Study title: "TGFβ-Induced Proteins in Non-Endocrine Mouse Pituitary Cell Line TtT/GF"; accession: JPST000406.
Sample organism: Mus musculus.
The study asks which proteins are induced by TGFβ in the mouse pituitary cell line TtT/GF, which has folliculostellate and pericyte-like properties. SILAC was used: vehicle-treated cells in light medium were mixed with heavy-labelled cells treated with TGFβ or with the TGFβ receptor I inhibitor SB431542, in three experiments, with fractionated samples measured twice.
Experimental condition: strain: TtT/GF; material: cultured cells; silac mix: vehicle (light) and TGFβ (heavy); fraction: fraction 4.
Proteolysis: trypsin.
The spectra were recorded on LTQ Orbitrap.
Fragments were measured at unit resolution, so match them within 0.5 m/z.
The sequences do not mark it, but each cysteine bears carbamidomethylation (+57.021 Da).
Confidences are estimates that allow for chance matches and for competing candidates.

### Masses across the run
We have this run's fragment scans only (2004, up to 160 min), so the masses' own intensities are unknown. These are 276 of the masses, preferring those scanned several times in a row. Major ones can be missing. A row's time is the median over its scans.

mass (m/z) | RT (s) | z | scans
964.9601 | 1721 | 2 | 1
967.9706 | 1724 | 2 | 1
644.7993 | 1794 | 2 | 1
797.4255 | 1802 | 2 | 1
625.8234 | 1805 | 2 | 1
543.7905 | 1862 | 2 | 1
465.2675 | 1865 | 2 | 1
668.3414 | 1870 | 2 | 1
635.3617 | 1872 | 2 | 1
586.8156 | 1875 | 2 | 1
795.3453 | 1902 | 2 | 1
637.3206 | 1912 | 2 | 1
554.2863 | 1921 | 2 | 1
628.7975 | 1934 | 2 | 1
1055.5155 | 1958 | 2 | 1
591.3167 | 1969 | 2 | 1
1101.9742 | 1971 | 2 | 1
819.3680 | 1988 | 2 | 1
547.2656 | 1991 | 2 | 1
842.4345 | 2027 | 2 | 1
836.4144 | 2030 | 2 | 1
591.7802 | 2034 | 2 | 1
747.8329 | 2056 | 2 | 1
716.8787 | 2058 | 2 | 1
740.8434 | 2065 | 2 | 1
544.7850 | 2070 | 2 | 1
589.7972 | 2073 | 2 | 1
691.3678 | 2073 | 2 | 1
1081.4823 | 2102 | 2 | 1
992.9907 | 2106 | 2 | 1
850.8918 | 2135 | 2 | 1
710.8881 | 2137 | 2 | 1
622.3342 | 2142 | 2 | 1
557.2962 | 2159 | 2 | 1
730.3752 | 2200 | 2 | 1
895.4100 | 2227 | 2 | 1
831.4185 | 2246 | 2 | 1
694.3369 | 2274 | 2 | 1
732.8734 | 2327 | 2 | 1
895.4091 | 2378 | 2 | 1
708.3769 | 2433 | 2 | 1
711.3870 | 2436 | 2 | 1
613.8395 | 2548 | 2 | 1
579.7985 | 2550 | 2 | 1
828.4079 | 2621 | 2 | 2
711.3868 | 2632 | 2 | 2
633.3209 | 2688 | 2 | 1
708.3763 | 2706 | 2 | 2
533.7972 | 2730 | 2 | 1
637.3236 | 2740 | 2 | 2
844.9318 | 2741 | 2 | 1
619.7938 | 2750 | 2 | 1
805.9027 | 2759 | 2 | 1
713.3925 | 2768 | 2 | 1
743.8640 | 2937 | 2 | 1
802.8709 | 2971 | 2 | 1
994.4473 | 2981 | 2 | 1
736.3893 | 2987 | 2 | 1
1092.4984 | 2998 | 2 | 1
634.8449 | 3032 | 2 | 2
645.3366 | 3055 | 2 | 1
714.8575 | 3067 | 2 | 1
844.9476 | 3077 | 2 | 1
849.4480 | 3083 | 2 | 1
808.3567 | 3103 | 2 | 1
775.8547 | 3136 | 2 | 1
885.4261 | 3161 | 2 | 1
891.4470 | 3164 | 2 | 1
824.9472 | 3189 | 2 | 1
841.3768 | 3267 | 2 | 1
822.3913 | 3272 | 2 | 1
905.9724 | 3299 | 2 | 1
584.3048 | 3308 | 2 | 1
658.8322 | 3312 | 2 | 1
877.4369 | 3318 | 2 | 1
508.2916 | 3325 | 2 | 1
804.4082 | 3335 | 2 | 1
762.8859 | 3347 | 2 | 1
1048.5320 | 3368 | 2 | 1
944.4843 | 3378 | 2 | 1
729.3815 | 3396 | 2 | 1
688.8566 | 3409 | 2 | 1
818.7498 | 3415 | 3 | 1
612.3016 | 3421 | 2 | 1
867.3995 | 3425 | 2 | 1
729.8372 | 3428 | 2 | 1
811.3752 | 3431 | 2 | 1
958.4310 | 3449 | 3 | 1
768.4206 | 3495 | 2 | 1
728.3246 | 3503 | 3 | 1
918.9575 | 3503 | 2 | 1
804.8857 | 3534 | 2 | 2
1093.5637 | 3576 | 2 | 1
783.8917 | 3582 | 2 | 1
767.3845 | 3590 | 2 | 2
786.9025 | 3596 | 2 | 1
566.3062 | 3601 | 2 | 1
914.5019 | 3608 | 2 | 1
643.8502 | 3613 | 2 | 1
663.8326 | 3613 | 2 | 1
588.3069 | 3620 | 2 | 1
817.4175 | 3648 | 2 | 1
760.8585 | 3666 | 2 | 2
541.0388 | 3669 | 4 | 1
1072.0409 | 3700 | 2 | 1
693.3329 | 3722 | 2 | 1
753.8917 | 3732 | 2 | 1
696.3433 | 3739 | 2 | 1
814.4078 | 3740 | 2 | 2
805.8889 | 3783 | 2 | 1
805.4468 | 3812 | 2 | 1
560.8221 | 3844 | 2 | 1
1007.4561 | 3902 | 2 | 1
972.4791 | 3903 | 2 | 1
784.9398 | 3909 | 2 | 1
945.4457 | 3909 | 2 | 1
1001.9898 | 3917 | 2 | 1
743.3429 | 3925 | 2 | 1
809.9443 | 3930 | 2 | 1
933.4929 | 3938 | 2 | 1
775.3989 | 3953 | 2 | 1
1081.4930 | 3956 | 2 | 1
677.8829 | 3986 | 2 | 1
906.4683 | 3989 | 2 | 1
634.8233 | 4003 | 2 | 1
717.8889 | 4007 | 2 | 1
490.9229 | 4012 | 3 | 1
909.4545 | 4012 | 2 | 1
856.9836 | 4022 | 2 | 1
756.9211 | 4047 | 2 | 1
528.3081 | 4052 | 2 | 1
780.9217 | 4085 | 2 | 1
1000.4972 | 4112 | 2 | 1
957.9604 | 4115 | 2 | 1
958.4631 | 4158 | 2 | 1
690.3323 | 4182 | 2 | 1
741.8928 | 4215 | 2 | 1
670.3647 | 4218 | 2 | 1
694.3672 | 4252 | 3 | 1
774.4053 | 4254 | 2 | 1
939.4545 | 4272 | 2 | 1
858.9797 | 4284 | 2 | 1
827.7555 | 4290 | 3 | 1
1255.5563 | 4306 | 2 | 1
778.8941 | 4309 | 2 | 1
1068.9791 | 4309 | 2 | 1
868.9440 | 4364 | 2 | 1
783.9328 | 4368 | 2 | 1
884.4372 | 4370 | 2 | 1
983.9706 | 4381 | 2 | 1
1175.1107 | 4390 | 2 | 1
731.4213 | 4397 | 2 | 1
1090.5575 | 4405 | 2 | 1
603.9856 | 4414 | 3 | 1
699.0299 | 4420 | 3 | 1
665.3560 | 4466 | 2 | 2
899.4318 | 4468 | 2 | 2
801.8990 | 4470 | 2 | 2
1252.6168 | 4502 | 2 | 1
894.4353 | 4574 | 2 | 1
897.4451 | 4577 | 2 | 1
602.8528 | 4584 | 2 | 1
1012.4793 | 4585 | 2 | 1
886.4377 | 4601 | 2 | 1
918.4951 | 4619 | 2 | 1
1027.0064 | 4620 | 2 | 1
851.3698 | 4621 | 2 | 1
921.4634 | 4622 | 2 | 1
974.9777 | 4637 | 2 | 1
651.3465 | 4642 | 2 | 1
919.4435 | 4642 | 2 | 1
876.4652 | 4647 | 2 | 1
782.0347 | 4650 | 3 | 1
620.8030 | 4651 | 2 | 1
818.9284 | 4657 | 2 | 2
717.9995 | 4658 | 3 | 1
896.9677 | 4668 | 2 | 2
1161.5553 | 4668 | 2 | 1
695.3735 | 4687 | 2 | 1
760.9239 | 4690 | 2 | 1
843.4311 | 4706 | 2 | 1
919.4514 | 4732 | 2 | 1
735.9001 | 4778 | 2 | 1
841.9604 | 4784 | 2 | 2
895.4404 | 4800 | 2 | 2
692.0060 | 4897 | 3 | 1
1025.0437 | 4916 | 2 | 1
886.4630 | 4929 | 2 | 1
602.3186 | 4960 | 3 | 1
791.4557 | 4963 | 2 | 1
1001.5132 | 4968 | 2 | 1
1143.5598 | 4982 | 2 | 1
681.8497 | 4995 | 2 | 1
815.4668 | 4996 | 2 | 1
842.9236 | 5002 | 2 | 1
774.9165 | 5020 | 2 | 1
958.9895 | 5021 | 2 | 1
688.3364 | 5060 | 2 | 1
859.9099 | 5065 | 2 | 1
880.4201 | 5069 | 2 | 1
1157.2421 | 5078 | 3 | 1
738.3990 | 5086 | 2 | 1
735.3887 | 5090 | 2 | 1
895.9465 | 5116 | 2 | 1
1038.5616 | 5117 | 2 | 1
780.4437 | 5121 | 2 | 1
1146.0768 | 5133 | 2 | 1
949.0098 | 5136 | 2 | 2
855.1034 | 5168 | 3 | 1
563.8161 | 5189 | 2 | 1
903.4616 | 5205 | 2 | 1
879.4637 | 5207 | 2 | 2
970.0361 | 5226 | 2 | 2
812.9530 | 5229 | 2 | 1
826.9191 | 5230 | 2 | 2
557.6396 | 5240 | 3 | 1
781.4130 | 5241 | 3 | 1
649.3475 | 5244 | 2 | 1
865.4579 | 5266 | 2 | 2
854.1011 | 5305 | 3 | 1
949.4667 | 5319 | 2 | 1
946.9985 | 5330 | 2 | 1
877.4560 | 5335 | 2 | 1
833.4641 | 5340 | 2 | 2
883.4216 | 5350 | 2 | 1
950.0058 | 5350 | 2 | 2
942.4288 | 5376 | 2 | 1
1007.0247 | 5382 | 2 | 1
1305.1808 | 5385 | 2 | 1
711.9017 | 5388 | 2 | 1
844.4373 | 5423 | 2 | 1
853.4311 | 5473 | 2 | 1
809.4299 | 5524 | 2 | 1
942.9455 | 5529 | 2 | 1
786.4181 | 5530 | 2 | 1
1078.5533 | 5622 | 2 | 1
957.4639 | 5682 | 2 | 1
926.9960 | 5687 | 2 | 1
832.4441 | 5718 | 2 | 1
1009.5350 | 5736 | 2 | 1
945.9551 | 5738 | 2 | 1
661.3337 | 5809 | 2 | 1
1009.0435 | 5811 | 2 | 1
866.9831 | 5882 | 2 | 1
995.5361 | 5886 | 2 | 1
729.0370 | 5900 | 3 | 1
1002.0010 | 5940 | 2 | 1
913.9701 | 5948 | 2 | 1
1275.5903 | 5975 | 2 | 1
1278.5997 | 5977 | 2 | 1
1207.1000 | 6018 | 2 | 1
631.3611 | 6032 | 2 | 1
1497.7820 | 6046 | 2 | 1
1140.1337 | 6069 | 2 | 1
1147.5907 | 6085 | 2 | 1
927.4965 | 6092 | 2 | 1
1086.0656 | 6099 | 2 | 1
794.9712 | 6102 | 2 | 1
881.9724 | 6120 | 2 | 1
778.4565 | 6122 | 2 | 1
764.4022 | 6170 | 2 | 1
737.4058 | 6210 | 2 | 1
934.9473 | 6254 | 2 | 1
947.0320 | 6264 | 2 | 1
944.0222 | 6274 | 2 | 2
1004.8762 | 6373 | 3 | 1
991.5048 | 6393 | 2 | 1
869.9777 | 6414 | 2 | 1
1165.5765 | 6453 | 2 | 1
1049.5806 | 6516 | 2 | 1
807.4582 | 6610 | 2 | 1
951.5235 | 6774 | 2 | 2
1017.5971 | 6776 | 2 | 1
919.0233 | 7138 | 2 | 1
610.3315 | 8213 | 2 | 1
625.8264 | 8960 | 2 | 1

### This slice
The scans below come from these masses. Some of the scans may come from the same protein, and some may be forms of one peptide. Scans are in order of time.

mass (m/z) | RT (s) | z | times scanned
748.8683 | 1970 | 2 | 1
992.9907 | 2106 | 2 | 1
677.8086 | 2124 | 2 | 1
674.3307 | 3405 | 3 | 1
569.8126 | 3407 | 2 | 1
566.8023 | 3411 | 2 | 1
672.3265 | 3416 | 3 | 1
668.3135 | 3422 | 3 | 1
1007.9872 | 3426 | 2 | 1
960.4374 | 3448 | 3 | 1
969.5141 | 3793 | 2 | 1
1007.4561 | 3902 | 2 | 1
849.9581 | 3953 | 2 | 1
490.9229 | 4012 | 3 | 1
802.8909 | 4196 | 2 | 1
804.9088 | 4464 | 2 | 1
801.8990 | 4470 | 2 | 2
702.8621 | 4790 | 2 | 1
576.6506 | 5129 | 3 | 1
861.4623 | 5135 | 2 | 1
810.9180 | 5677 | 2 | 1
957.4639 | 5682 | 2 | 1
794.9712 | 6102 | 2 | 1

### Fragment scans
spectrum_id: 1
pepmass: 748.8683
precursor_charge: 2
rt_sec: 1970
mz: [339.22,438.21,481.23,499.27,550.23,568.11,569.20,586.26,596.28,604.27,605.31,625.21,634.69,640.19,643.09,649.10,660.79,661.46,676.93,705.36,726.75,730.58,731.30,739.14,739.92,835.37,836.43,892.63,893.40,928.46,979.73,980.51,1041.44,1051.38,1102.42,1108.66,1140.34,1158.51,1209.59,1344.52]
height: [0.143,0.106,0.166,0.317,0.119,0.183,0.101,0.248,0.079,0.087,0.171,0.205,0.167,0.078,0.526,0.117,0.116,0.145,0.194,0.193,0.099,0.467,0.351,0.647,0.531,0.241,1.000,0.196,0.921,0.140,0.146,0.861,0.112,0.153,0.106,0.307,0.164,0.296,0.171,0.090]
Possible sequences:
* TGETGASGPPGFVGEK(+6.02)	almost certain, 99%
Peaks accounted for: 836.43: y8, 893.40: y9, 980.51: y10, 499.27: b6-H2O, 1108.66: y12, 1158.51: b13, 586.26: b7-H2O, 625.21: y6-NH3, 1209.59: y13, 605.31: y13²⁺, 1051.38: y11, 339.22: y3, 660.79: y14-H2O²⁺, 1041.44: b12-H2O, 438.21: y4, 1344.52: b15, 604.27: b7, 596.28: y13-H2O²⁺

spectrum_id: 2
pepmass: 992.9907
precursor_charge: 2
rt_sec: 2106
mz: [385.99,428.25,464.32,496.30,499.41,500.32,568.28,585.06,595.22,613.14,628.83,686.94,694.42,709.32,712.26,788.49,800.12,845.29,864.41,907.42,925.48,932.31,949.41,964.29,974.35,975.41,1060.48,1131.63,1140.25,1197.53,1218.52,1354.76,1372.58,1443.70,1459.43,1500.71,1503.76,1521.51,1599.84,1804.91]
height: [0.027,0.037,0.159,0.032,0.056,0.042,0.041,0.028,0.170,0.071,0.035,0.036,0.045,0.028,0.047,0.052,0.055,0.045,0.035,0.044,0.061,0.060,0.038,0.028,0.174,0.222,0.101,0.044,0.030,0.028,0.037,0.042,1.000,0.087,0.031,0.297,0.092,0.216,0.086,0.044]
Possible sequences:
* GEAGAVGAPGSAGASGPGGLPGER(+6.02)	almost certain, 99%
Peaks accounted for: 1372.58: y16, 1500.71: y18, 1521.51: b20, 595.22: b8-H2O, 464.32: y4, 1060.48: y12, 1503.76: b20-H2O, 1443.70: y17, 1599.84: y19, 613.14: b8, 925.48: b12, 932.31: y10, 788.49: y8, 845.29: y9, 1131.63: y13, 907.42: b12-H2O, 1804.91: b23, 1354.76: y16-H2O, 1218.52: y14, 686.94: y16²⁺, 864.41: y21²⁺, 1140.25: b15, 1197.53: b16, 385.99: b5

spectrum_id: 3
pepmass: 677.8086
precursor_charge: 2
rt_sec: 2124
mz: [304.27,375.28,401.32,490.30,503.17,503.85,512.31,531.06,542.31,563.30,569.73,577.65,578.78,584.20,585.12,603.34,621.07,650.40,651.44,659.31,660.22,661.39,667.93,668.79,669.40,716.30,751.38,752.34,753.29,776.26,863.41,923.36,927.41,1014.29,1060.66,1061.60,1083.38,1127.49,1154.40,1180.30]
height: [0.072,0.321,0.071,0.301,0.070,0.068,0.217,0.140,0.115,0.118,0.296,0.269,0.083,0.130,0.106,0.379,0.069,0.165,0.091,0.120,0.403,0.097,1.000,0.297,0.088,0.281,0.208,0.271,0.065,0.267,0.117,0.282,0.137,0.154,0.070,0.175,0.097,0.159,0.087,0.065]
Possible sequences:
* SEDCFILDHGR(+6.02)	almost certain, 99%
Peaks accounted for: 603.34: y5, 375.28: y3, 490.30: y4, 569.73: y9²⁺, 716.30: y6, 752.34: b6, 512.31: y8²⁺, 863.41: y7, 304.27: a3, 503.17: y8-H2O²⁺, 753.29: b6+i

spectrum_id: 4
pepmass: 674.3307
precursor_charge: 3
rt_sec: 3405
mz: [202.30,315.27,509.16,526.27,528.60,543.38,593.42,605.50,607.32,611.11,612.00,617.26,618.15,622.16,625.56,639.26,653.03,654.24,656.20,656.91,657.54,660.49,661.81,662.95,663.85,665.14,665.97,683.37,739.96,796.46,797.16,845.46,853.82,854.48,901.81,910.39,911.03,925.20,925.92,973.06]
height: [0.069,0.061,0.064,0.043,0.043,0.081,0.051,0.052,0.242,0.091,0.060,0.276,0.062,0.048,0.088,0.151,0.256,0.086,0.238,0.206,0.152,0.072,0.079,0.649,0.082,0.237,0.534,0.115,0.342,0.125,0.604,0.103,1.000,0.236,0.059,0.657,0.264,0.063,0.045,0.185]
Possible sequences:
* SNLNNIDFQMAAEEEK(+6.02)R(+6.02)	highly likely, 90%
Peaks accounted for: 853.82: y14²⁺ or b15²⁺, 910.39: y15²⁺, 797.16: y13²⁺, 739.96: y12²⁺, 617.26: y10-NH3²⁺ or y10-H2O²⁺, 607.32: y15³⁺, 656.20: b6, 639.26: b6-NH3, 683.37: y11²⁺, 543.38: b5 or y9-H2O²⁺, 660.49: b12²⁺, 202.30: b2, 526.27: b5-NH3

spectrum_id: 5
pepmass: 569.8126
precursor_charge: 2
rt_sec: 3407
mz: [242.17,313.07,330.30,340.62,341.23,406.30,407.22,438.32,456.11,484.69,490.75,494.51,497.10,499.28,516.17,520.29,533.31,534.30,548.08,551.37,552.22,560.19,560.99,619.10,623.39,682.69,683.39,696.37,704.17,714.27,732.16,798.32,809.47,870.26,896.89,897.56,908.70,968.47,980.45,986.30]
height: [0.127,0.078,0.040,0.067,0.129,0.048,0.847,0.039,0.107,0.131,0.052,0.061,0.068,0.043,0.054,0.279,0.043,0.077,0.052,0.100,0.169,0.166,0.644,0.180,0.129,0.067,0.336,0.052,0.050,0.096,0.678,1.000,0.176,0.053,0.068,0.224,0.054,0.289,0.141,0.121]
Possible sequences:
* GIAVDYLPER(+6.02)	almost certain, 99%
Peaks accounted for: 798.32: y6, 407.22: y3, 560.99: precursor-H2O²⁺, 683.39: y5, 968.47: y8, 520.29: y4, 897.56: y7, 484.69: y8²⁺, 341.23: b4, 242.17: b3, 456.11: b5, 714.27: b7-H2O, 438.32: b5-H2O

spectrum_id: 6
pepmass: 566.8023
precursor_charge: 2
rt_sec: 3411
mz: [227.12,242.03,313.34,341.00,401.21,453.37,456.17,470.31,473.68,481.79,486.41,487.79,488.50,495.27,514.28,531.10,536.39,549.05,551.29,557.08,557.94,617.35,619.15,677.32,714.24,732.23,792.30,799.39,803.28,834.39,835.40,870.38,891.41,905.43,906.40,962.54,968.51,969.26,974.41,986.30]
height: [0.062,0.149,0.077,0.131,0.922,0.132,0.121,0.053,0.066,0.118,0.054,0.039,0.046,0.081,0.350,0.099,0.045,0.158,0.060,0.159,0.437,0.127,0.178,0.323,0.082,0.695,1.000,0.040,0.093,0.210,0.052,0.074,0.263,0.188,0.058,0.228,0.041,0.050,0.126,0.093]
Compared with scan 5, the neutral mass is about 6.02 Da lighter. Recurring here: that scan's b3, b4 and b5. Shifted by that mass: that scan's y3 to 401.21, y4 to 514.28, y5 to 677.32, y6 to 792.30, y7 to 891.41.
Possible sequences:
* GIAVDYLPER	almost certain, 99%
Peaks accounted for: 792.30: y6, 401.21: y3, 732.23: b7, 557.94: precursor-H2O²⁺, 514.28: y4, 677.32: y5, 891.41: y7, 962.54: y8, 619.15: b6, 242.03: b3, 341.00: b4, 456.17: b5, 481.79: y8²⁺, 714.24: b7-H2O, 313.34: a4

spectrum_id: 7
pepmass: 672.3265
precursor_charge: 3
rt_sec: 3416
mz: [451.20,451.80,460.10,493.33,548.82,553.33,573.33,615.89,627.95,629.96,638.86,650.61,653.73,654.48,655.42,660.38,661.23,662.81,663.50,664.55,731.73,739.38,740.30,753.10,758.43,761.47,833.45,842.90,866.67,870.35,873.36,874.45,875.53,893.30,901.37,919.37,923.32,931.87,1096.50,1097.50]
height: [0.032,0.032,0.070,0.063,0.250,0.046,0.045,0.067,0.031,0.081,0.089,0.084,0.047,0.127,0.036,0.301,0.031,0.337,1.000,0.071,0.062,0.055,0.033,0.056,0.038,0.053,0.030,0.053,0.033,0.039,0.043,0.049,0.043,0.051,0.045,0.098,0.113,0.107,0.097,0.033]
Possible sequences:
* DNTR(+6.02)PGANSPEMWSEAIK(+6.02)	almost certain, 99%
Peaks accounted for: 548.82: y9²⁺, 923.32: b17-H2O²⁺ or b17-NH3²⁺, 931.87: b17²⁺, 919.37: b9, 1096.50: y9, 638.86: b12²⁺, 629.96: b12-H2O²⁺, 460.10: b9²⁺, 493.33: b4, 731.73: b13²⁺, 739.38: y6, 842.90: y15²⁺, 553.33: y5, 901.37: b9-H2O, 870.35: y7, 1097.50: y9+i, 740.30: y6+i

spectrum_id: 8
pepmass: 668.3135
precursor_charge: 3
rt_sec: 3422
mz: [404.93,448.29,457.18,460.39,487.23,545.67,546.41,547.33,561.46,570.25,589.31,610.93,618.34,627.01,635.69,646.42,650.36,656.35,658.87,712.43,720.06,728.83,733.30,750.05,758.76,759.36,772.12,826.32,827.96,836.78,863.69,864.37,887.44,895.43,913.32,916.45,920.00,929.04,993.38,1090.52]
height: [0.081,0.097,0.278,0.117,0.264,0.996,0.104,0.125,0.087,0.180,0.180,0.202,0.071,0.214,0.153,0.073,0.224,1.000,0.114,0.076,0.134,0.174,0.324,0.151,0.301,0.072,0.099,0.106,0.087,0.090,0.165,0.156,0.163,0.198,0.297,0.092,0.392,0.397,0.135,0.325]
Possible sequences:
* DNTRPGANSPEMWSEAIK	almost certain, 99%
Peaks accounted for: 545.67: y9²⁺, 929.04: b17²⁺, 920.00: b17-H2O²⁺, 1090.52: y9, 733.30: y6, 758.76: y14²⁺, 913.32: b9, 457.18: b9²⁺, 487.23: b4, 570.25: b11²⁺, 589.31: y10²⁺, 728.83: b13²⁺, 887.44: y16²⁺, 864.37: y7, 635.69: b12²⁺, 993.38: y8, 547.33: y5, 826.32: b8, 448.29: b9-H2O²⁺, 836.78: b15²⁺ or y15²⁺, 827.96: b15-H2O²⁺ or y15-H2O²⁺, 712.43: b7, 646.42: y11²⁺

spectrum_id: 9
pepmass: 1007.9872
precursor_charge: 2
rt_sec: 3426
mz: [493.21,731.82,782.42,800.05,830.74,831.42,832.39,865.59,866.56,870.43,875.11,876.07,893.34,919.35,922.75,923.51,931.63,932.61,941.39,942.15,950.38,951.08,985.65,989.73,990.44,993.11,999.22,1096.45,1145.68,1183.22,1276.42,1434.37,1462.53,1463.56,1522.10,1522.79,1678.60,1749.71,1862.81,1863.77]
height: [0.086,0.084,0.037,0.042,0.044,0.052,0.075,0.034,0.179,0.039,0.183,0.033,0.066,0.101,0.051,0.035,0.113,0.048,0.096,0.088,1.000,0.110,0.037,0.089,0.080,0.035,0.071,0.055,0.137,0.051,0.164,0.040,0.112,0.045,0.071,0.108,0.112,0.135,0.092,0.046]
Same neutral mass as scan 7, in a different charge state and at about the same time. Recurring here: that scan's b4, b9, b13²⁺, y7 and y9.
Possible sequences:
* DNTR(+6.02)PGANSPEMWSEAIK(+6.02)	almost certain, 99%
Peaks accounted for: 950.38: y17²⁺, 866.56: b16-H2O²⁺, 1276.42: b12, 1145.68: b11, 1749.71: b16, 1462.53: b13, 1678.60: b15, 1522.79: y14, 919.35: b9, 941.39: y17-H2O²⁺, 1862.81: b17, 493.21: b4, 731.82: b13²⁺, 832.39: b8, 893.34: y16²⁺, 1096.45: y9, 1863.77: b17+i, 1463.56: b13+i, 870.43: y7

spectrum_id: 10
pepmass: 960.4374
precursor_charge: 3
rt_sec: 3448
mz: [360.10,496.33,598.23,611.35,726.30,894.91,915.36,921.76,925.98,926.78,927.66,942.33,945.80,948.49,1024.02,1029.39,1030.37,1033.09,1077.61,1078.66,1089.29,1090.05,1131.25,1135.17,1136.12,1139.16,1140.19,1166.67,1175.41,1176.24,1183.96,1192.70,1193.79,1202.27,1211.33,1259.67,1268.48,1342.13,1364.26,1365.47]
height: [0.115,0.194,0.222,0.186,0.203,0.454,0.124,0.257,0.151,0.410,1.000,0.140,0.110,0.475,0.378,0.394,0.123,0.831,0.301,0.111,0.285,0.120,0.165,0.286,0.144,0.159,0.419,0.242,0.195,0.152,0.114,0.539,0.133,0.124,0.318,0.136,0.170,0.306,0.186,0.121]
Possible sequences:
* VPFDAATLHTSTAMAAQHGMDDDGTGQK(+6.02)	almost certain, 99%
Peaks accounted for: 927.66: y27³⁺, 1033.09: y20²⁺, 1192.70: b23²⁺, 1140.19: y22²⁺, 1029.39: y10, 1024.02: y20-H2O²⁺, 1211.33: y24²⁺, 1342.13: y26²⁺, 1077.61: b21²⁺, 1135.17: b22²⁺, 1166.67: y23-H2O²⁺ or y11, 726.30: y7, 1175.41: y23²⁺, 496.33: y5, 1364.26: b27²⁺, 611.35: y6, 1268.48: y25²⁺, 1131.25: y22-H2O²⁺, 925.98: b18²⁺, 1259.67: y25-H2O²⁺, 1202.27: y24-H2O²⁺, 1030.37: y10+i, 1183.96: b23-NH3²⁺ or b23-H2O²⁺

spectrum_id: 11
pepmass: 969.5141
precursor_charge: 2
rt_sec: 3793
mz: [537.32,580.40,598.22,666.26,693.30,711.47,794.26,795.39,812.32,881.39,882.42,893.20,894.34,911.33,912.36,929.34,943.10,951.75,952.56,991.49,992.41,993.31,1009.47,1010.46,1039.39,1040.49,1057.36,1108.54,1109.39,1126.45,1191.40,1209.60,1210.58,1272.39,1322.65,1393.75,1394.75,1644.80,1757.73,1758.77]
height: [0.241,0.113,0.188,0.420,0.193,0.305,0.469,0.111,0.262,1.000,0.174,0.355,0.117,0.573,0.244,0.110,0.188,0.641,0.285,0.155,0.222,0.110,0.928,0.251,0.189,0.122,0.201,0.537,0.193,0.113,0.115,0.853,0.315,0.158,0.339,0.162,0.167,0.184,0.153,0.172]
Possible sequences:
* TLTGTAALTVQSQEENLR(+6.02)	almost certain, 99%
Peaks accounted for: 881.39: y7, 1009.47: y8, 1209.60: y10, 1108.54: y9, 794.26: y6, 666.26: y5, 1322.65: y11, 1210.58: y10+i, 711.47: b8-H2O, 812.32: b9-H2O or y15²⁺, 1010.46: y8+i, 537.32: y4, 992.41: y8-NH3, 1109.39: y9+i, 598.22: b7-H2O, 1644.80: b16, 882.42: y7+i, 1758.77: b17+i, 1394.75: y12+i, 1393.75: y12, 991.49: y8-H2O, 1757.73: b17, 795.39: y6+i, 993.31: y8-NH3+i

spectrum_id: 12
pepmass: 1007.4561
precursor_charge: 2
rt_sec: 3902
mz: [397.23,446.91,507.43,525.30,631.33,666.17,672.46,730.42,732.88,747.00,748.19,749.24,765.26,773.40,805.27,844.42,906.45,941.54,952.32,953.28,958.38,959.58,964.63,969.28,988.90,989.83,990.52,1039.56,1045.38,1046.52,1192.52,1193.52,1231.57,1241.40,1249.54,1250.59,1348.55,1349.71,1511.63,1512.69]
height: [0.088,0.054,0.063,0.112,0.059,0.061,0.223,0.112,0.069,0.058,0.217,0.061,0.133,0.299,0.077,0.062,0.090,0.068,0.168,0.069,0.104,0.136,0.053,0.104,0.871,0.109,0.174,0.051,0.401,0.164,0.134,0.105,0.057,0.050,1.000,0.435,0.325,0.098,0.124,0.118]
Possible sequences:
* MAGNEYVGFSNATFQSER(+6.02)	almost certain, 99%
Peaks accounted for: 1249.54: y11, 1250.59: y11+i, 1045.38: y9, 1348.55: y12, 773.40: y6, 672.46: y5, 748.19: b7-NH3, 952.32: b9-NH3, 1046.52: y9+i, 1192.52: y10, 765.26: b7, 1511.63: y13, 1512.69: y13+i, 525.30: y4, 1193.52: y10+i, 958.38: y8, 969.28: b9, 1349.71: y12+i, 906.45: y16²⁺, 397.23: y3, 805.27: b8-NH3, 953.28: b9-NH3+i, 844.42: y7, 749.24: b7-NH3+i, 666.17: b6, 1231.57: y11-H2O, 1039.56: b10-NH3, 1241.40: b12

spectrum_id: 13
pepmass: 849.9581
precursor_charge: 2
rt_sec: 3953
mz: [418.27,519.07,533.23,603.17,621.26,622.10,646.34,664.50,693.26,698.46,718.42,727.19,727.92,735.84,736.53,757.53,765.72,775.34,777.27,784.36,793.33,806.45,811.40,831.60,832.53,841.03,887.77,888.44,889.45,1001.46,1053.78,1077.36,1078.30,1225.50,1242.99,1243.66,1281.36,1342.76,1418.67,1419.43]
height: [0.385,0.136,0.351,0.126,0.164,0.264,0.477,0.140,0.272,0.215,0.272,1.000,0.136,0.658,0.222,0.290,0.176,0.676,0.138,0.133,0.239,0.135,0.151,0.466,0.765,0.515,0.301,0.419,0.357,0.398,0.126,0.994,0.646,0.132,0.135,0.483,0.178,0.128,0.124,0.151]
Possible sequences:
* IDQVNQLLELDHQK(+6.02)	almost certain, 99%
Peaks accounted for: 775.34: y6, 735.84: y12²⁺, 841.03: precursor-H2O²⁺, 1243.66: y10, 646.34: y5, 888.44: y7, 1001.46: y8, 418.27: y3, 533.23: y4, 793.33: b7-H2O or y13²⁺, 698.46: b6, 811.40: b7, 784.36: y13-H2O²⁺, 1342.76: y11, 1418.67: b12

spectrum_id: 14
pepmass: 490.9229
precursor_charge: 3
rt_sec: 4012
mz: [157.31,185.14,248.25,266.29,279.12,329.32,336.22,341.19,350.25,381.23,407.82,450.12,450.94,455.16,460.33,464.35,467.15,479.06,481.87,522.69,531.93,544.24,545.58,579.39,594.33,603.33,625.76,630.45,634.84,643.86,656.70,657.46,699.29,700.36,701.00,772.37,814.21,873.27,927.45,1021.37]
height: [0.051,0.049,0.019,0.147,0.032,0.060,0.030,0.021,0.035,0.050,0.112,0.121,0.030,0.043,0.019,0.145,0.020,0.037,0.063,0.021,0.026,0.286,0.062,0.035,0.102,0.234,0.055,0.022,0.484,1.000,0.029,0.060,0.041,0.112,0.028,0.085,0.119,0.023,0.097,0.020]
Possible sequences:
* ALEHFTDLYDIK(+6.02)	almost certain, 99%
Peaks accounted for: 643.86: y10²⁺, 634.84: y10-H2O²⁺, 544.24: y4, 603.33: b10²⁺, 266.29: y2, 464.35: b8²⁺, 700.36: y11²⁺, 407.82: b7²⁺, 594.33: b10-H2O²⁺, 927.45: b8, 772.37: y6, 329.32: y5²⁺, 657.46: y5, 381.23: y3, 185.14: b2, 699.29: b6, 350.25: b6²⁺, 579.39: y9²⁺, 341.19: b6-H2O²⁺, 248.25: y2-H2O

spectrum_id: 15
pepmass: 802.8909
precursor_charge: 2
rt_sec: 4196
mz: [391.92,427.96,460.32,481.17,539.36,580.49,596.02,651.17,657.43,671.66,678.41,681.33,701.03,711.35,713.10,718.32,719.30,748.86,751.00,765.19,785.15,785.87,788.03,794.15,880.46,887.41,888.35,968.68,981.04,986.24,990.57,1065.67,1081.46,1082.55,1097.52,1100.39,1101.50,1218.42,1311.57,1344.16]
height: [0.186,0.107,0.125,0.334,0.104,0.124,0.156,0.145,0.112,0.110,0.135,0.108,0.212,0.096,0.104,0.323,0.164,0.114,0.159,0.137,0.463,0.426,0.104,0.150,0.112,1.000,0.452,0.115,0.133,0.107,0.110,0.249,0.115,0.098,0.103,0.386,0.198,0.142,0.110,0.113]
Possible sequences:
* MEMINVSGYVAQEK(+6.02)	highly likely, 90%
Peaks accounted for: 887.41: y8, 888.35: y8+i, 1100.39: y10, 481.17: y4, 718.32: b6, 701.03: b6-NH3, 1101.50: y10+i, 391.92: b3, 719.30: b6+i, 794.15: precursor-H2O²⁺, 580.49: y5, 986.24: y9

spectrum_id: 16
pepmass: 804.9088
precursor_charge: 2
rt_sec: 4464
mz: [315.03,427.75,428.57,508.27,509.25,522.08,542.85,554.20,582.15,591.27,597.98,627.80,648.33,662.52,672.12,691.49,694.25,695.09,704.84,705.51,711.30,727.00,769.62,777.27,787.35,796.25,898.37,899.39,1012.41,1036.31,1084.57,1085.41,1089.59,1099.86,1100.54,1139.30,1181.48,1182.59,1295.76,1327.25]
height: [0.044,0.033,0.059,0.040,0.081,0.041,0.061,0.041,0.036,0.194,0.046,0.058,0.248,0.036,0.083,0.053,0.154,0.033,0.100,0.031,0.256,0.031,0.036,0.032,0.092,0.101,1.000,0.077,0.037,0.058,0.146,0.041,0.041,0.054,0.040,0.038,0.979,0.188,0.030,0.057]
Possible sequences:
* AELNPWPEYINTR(+6.02)	almost certain, 99%
Peaks accounted for: 898.37: y7, 1181.48: y9, 711.30: b6, 648.33: y10²⁺, 591.27: y9²⁺, 1182.59: y9+i, 694.25: b6-NH3, 1084.57: y8, 704.84: y11²⁺, 672.12: y5, 509.25: y4, 899.39: y7+i, 542.85: y8²⁺, 1085.41: y8+i, 508.27: b5-NH3, 1100.54: b9, 695.09: b6-NH3+i, 1295.76: y10

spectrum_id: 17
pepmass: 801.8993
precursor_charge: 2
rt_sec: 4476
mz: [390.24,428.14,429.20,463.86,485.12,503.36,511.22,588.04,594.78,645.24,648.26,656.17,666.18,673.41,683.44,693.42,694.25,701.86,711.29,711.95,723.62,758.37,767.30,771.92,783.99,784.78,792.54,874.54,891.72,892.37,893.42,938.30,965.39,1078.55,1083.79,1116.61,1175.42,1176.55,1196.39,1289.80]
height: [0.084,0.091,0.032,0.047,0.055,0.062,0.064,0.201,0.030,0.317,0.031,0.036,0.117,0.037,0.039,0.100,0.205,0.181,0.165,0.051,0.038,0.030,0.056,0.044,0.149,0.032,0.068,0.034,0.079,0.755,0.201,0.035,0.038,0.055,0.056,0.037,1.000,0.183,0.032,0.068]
Relative to scan 16, the neutral mass is about 6.02 Da lighter. Shared peaks include scan 16's b6. Moved by the same mass: scan 16's y4 to 503.36, y5 to 666.18, y7 to 892.37, y8 to 1078.55, y9 to 1175.42.
Possible sequences:
* AELNPWPEYINTR	almost certain, 99%
Peaks accounted for: 1175.42: y9, 892.37: y7, 645.24: y10²⁺, 694.25: b6-NH3, 893.42: y7+i, 1176.55: y9+i, 701.86: y11²⁺, 711.29: b6, 666.18: y5, 428.14: b4, 390.24: y3, 503.36: y4, 1078.55: y8, 485.12: y4-H2O, 874.54: y7-H2O, 1196.39: b10-NH3, 429.20: b4+i, 648.26: y5-H2O

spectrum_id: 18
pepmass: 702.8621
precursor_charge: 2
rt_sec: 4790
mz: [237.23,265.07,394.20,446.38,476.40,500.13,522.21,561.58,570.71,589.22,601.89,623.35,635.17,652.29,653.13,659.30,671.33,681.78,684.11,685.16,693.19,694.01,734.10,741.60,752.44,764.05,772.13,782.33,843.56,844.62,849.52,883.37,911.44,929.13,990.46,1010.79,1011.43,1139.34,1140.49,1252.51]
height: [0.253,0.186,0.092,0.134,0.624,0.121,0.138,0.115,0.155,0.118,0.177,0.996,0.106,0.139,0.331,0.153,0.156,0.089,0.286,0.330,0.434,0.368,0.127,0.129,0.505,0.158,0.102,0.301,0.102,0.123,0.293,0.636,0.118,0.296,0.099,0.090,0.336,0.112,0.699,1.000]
Possible sequences:
* TYEQMEFPLLK(+6.02)	almost certain, 99%
Peaks accounted for: 1252.51: b10, 623.35: y5, 1140.49: y9, 883.37: y7, 476.40: y4, 752.44: y6, 1011.43: y8, 653.13: b5, 782.33: b6, 929.13: b7, 237.23: a2, 265.07: b2, 570.71: y9²⁺, 652.29: y10²⁺, 522.21: b4, 911.44: b7-H2O, 1139.34: b9, 635.17: b5-H2O, 394.20: b3

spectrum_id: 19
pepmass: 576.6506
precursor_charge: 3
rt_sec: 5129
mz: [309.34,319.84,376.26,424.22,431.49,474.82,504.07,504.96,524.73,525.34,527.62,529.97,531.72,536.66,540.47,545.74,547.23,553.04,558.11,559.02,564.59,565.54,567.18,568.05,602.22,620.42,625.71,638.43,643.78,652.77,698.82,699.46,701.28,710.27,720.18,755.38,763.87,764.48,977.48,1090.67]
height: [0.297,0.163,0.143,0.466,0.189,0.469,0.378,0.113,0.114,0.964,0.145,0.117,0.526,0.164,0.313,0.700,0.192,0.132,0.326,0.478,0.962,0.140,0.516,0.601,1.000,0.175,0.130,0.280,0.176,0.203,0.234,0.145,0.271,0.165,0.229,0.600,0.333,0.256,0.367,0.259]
Possible sequences:
* AEIINHLADLLTDQR(+6.02)	almost certain, 99%
Peaks accounted for: 602.22: b11²⁺, 525.34: y4, 545.74: b10²⁺, 424.22: y3, 977.48: b9, 309.34: y2, 638.43: y5, 1090.67: b10, 764.48: y13²⁺, 652.77: b12²⁺, 620.42: y5-H2O, 710.27: b13²⁺, 319.84: y5²⁺, 376.26: y6²⁺, 553.04: y14³⁺

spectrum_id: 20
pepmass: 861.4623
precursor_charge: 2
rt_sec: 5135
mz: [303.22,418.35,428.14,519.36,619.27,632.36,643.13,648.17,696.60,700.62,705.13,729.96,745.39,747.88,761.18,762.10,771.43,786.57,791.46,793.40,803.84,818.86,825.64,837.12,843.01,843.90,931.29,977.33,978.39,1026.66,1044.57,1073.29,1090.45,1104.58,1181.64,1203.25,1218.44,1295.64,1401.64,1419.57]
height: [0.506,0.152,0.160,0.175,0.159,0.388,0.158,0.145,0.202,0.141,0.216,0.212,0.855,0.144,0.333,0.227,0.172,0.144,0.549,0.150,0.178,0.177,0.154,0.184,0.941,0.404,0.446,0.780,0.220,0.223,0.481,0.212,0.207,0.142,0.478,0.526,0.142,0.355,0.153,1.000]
Compared with scan 19, this peptide measures about 6.02 Da lighter. The peaks in common include scan 19's b9 and b10. Shifted by that mass: scan 19's y2 to 303.22, y3 to 418.35, y4 to 519.36, y5 to 632.36.
Possible sequences:
* AEIINHLADLLTDQR	almost certain, 99%
Peaks accounted for: 1419.57: b13, 745.39: y6, 977.33: b9, 791.46: b7, 303.22: y2, 1044.57: y9, 1181.64: y10, 931.29: y8, 632.36: y5, 1295.64: y11, 1026.66: y9-H2O, 978.39: b9+i, 705.13: y12²⁺, 1090.45: b10, 519.36: y4, 1401.64: b13-H2O, 418.35: y3, 648.17: y11²⁺

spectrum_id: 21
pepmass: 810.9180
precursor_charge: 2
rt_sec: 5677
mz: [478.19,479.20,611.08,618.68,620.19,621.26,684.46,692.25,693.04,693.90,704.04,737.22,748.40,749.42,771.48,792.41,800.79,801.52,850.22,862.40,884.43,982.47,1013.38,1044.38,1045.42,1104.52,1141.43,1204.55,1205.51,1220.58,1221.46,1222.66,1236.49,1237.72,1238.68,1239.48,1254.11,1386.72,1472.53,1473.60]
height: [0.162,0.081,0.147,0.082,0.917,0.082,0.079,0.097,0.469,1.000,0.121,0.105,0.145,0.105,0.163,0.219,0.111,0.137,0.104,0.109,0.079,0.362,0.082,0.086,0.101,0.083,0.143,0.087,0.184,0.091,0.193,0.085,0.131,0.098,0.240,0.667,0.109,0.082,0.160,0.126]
Possible sequences:
* SFFPEEISSMVLTK(+6.02)	almost certain, 99%
Peaks accounted for: 693.90: y12²⁺, 620.19: y11²⁺, 1239.48: y11, 1221.46: y11-H2O, 771.48: y7, 1236.49: b11-H2O, 737.22: b6, 850.22: b7, 1013.38: y9, 1386.72: y12, 884.43: y8, 684.46: y6

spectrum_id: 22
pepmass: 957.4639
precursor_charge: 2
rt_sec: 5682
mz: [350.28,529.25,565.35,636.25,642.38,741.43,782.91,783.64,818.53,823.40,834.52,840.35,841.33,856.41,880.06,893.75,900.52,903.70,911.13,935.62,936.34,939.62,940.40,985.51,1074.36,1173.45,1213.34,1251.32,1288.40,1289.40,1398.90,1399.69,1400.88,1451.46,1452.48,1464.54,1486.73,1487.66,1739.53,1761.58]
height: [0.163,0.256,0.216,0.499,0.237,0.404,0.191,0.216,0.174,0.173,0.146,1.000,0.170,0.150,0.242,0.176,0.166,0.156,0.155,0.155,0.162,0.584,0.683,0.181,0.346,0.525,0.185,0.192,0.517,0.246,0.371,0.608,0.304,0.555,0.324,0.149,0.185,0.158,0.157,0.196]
Possible sequences:
* MFAIYDGFEGFANGQIK(+6.02)	almost certain, 99%
Peaks accounted for: 840.35: y8, 1451.46: y13, 1173.45: y11, 1288.40: y12, 636.25: y6, 741.43: b6, 1074.36: b9, 1452.48: y13+i, 1289.40: y12+i, 565.35: y5, 1761.58: b16, 782.91: y14²⁺, 818.53: y15²⁺, 823.40: y8-NH3, 841.33: y8+i, 350.28: b3

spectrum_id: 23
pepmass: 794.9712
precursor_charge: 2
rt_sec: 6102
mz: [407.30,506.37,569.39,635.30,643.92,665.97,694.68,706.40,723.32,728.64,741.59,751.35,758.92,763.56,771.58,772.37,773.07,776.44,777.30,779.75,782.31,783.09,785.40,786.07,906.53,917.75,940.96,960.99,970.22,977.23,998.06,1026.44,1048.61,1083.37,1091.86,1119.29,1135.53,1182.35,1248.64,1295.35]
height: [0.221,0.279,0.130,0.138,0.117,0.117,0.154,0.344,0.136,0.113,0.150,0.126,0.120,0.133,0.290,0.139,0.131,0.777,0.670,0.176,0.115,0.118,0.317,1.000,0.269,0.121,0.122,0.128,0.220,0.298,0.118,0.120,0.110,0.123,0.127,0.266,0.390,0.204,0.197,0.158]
Possible sequences:
* QVLLSAAEAAEVILR(+6.02)	almost certain, 99%
Peaks accounted for: 786.07: precursor-H2O²⁺, 1135.53: y11, 706.40: y6, 977.23: y9, 506.37: y4, 906.53: y8, 407.30: y3, 1182.35: b12, 1248.64: y12, 635.30: y5, 1083.37: b11, 1048.61: y10

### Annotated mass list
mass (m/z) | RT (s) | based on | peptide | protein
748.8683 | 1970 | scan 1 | TGETGASGPPGFVGEK(+6.02) | Col1a2
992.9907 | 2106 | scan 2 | GEAGAVGAPGSAGASGPGGLPGER(+6.02) | Col1a2
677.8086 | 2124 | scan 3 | SEDCFILDHGR(+6.02) | Gsn
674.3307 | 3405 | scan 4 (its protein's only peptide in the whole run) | SNLNNIDFQMAAEEEK(+6.02)R(+6.02) | Adsl (rests on one peptide)
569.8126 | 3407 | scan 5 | GIAVDYLPER(+6.02) | P4ha1
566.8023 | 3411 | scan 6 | GIAVDYLPER | P4ha1
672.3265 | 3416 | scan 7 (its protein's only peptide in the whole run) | DNTR(+6.02)PGANSPEMWSEAIK(+6.02) | Ddx1 (rests on one peptide)
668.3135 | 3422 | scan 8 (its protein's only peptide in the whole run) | DNTRPGANSPEMWSEAIK | Ddx1 (rests on one peptide)
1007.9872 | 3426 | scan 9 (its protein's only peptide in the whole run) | DNTR(+6.02)PGANSPEMWSEAIK(+6.02) | Ddx1 (rests on one peptide)
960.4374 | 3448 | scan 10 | VPFDAATLHTSTAMAAQHGMDDDGTGQK(+6.02) | Gsn
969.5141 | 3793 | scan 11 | TLTGTAALTVQSQEENLR(+6.02) | Lta4h
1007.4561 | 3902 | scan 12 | MAGNEYVGFSNATFQSER(+6.02) | Gls
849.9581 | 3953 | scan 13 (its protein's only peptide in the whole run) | IDQVNQLLELDHQK(+6.02) | Cops2 (rests on one peptide)
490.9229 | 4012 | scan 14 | ALEHFTDLYDIK(+6.02) | Cltc
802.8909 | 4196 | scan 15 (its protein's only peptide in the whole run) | MEMINVSGYVAQEK(+6.02) | Lonp1 (rests on one peptide)
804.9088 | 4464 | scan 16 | AELNPWPEYINTR(+6.02) | Tars1
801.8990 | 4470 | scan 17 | AELNPWPEYINTR | Tars1
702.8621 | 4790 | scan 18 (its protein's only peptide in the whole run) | TYEQMEFPLLK(+6.02) | Adnp (rests on one peptide)
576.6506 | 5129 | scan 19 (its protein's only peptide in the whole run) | AEIINHLADLLTDQR(+6.02) | Aldh18a1 (rests on one peptide)
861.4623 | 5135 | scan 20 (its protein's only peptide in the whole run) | AEIINHLADLLTDQR | Aldh18a1 (rests on one peptide)
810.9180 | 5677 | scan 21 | SFFPEEISSMVLTK(+6.02) | Hspa1a (or a close relative)
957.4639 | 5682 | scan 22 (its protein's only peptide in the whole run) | MFAIYDGFEGFANGQIK(+6.02) | Pfkp (rests on one peptide)
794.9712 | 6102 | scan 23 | QVLLSAAEAAEVILR(+6.02) | Cct2

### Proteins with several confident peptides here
- Scans 1 and 2: 2 peptides of Collagen alpha-2(I) chain (Col1a2, Q01149). These scans cover residues 628-651 and 837-852 of its 1372 residues.
- Scans 3 and 10: 2 peptides of Gelsolin (Gsn, P13020). These scans cover residues 326-336 and 418-445 of its 780 residues.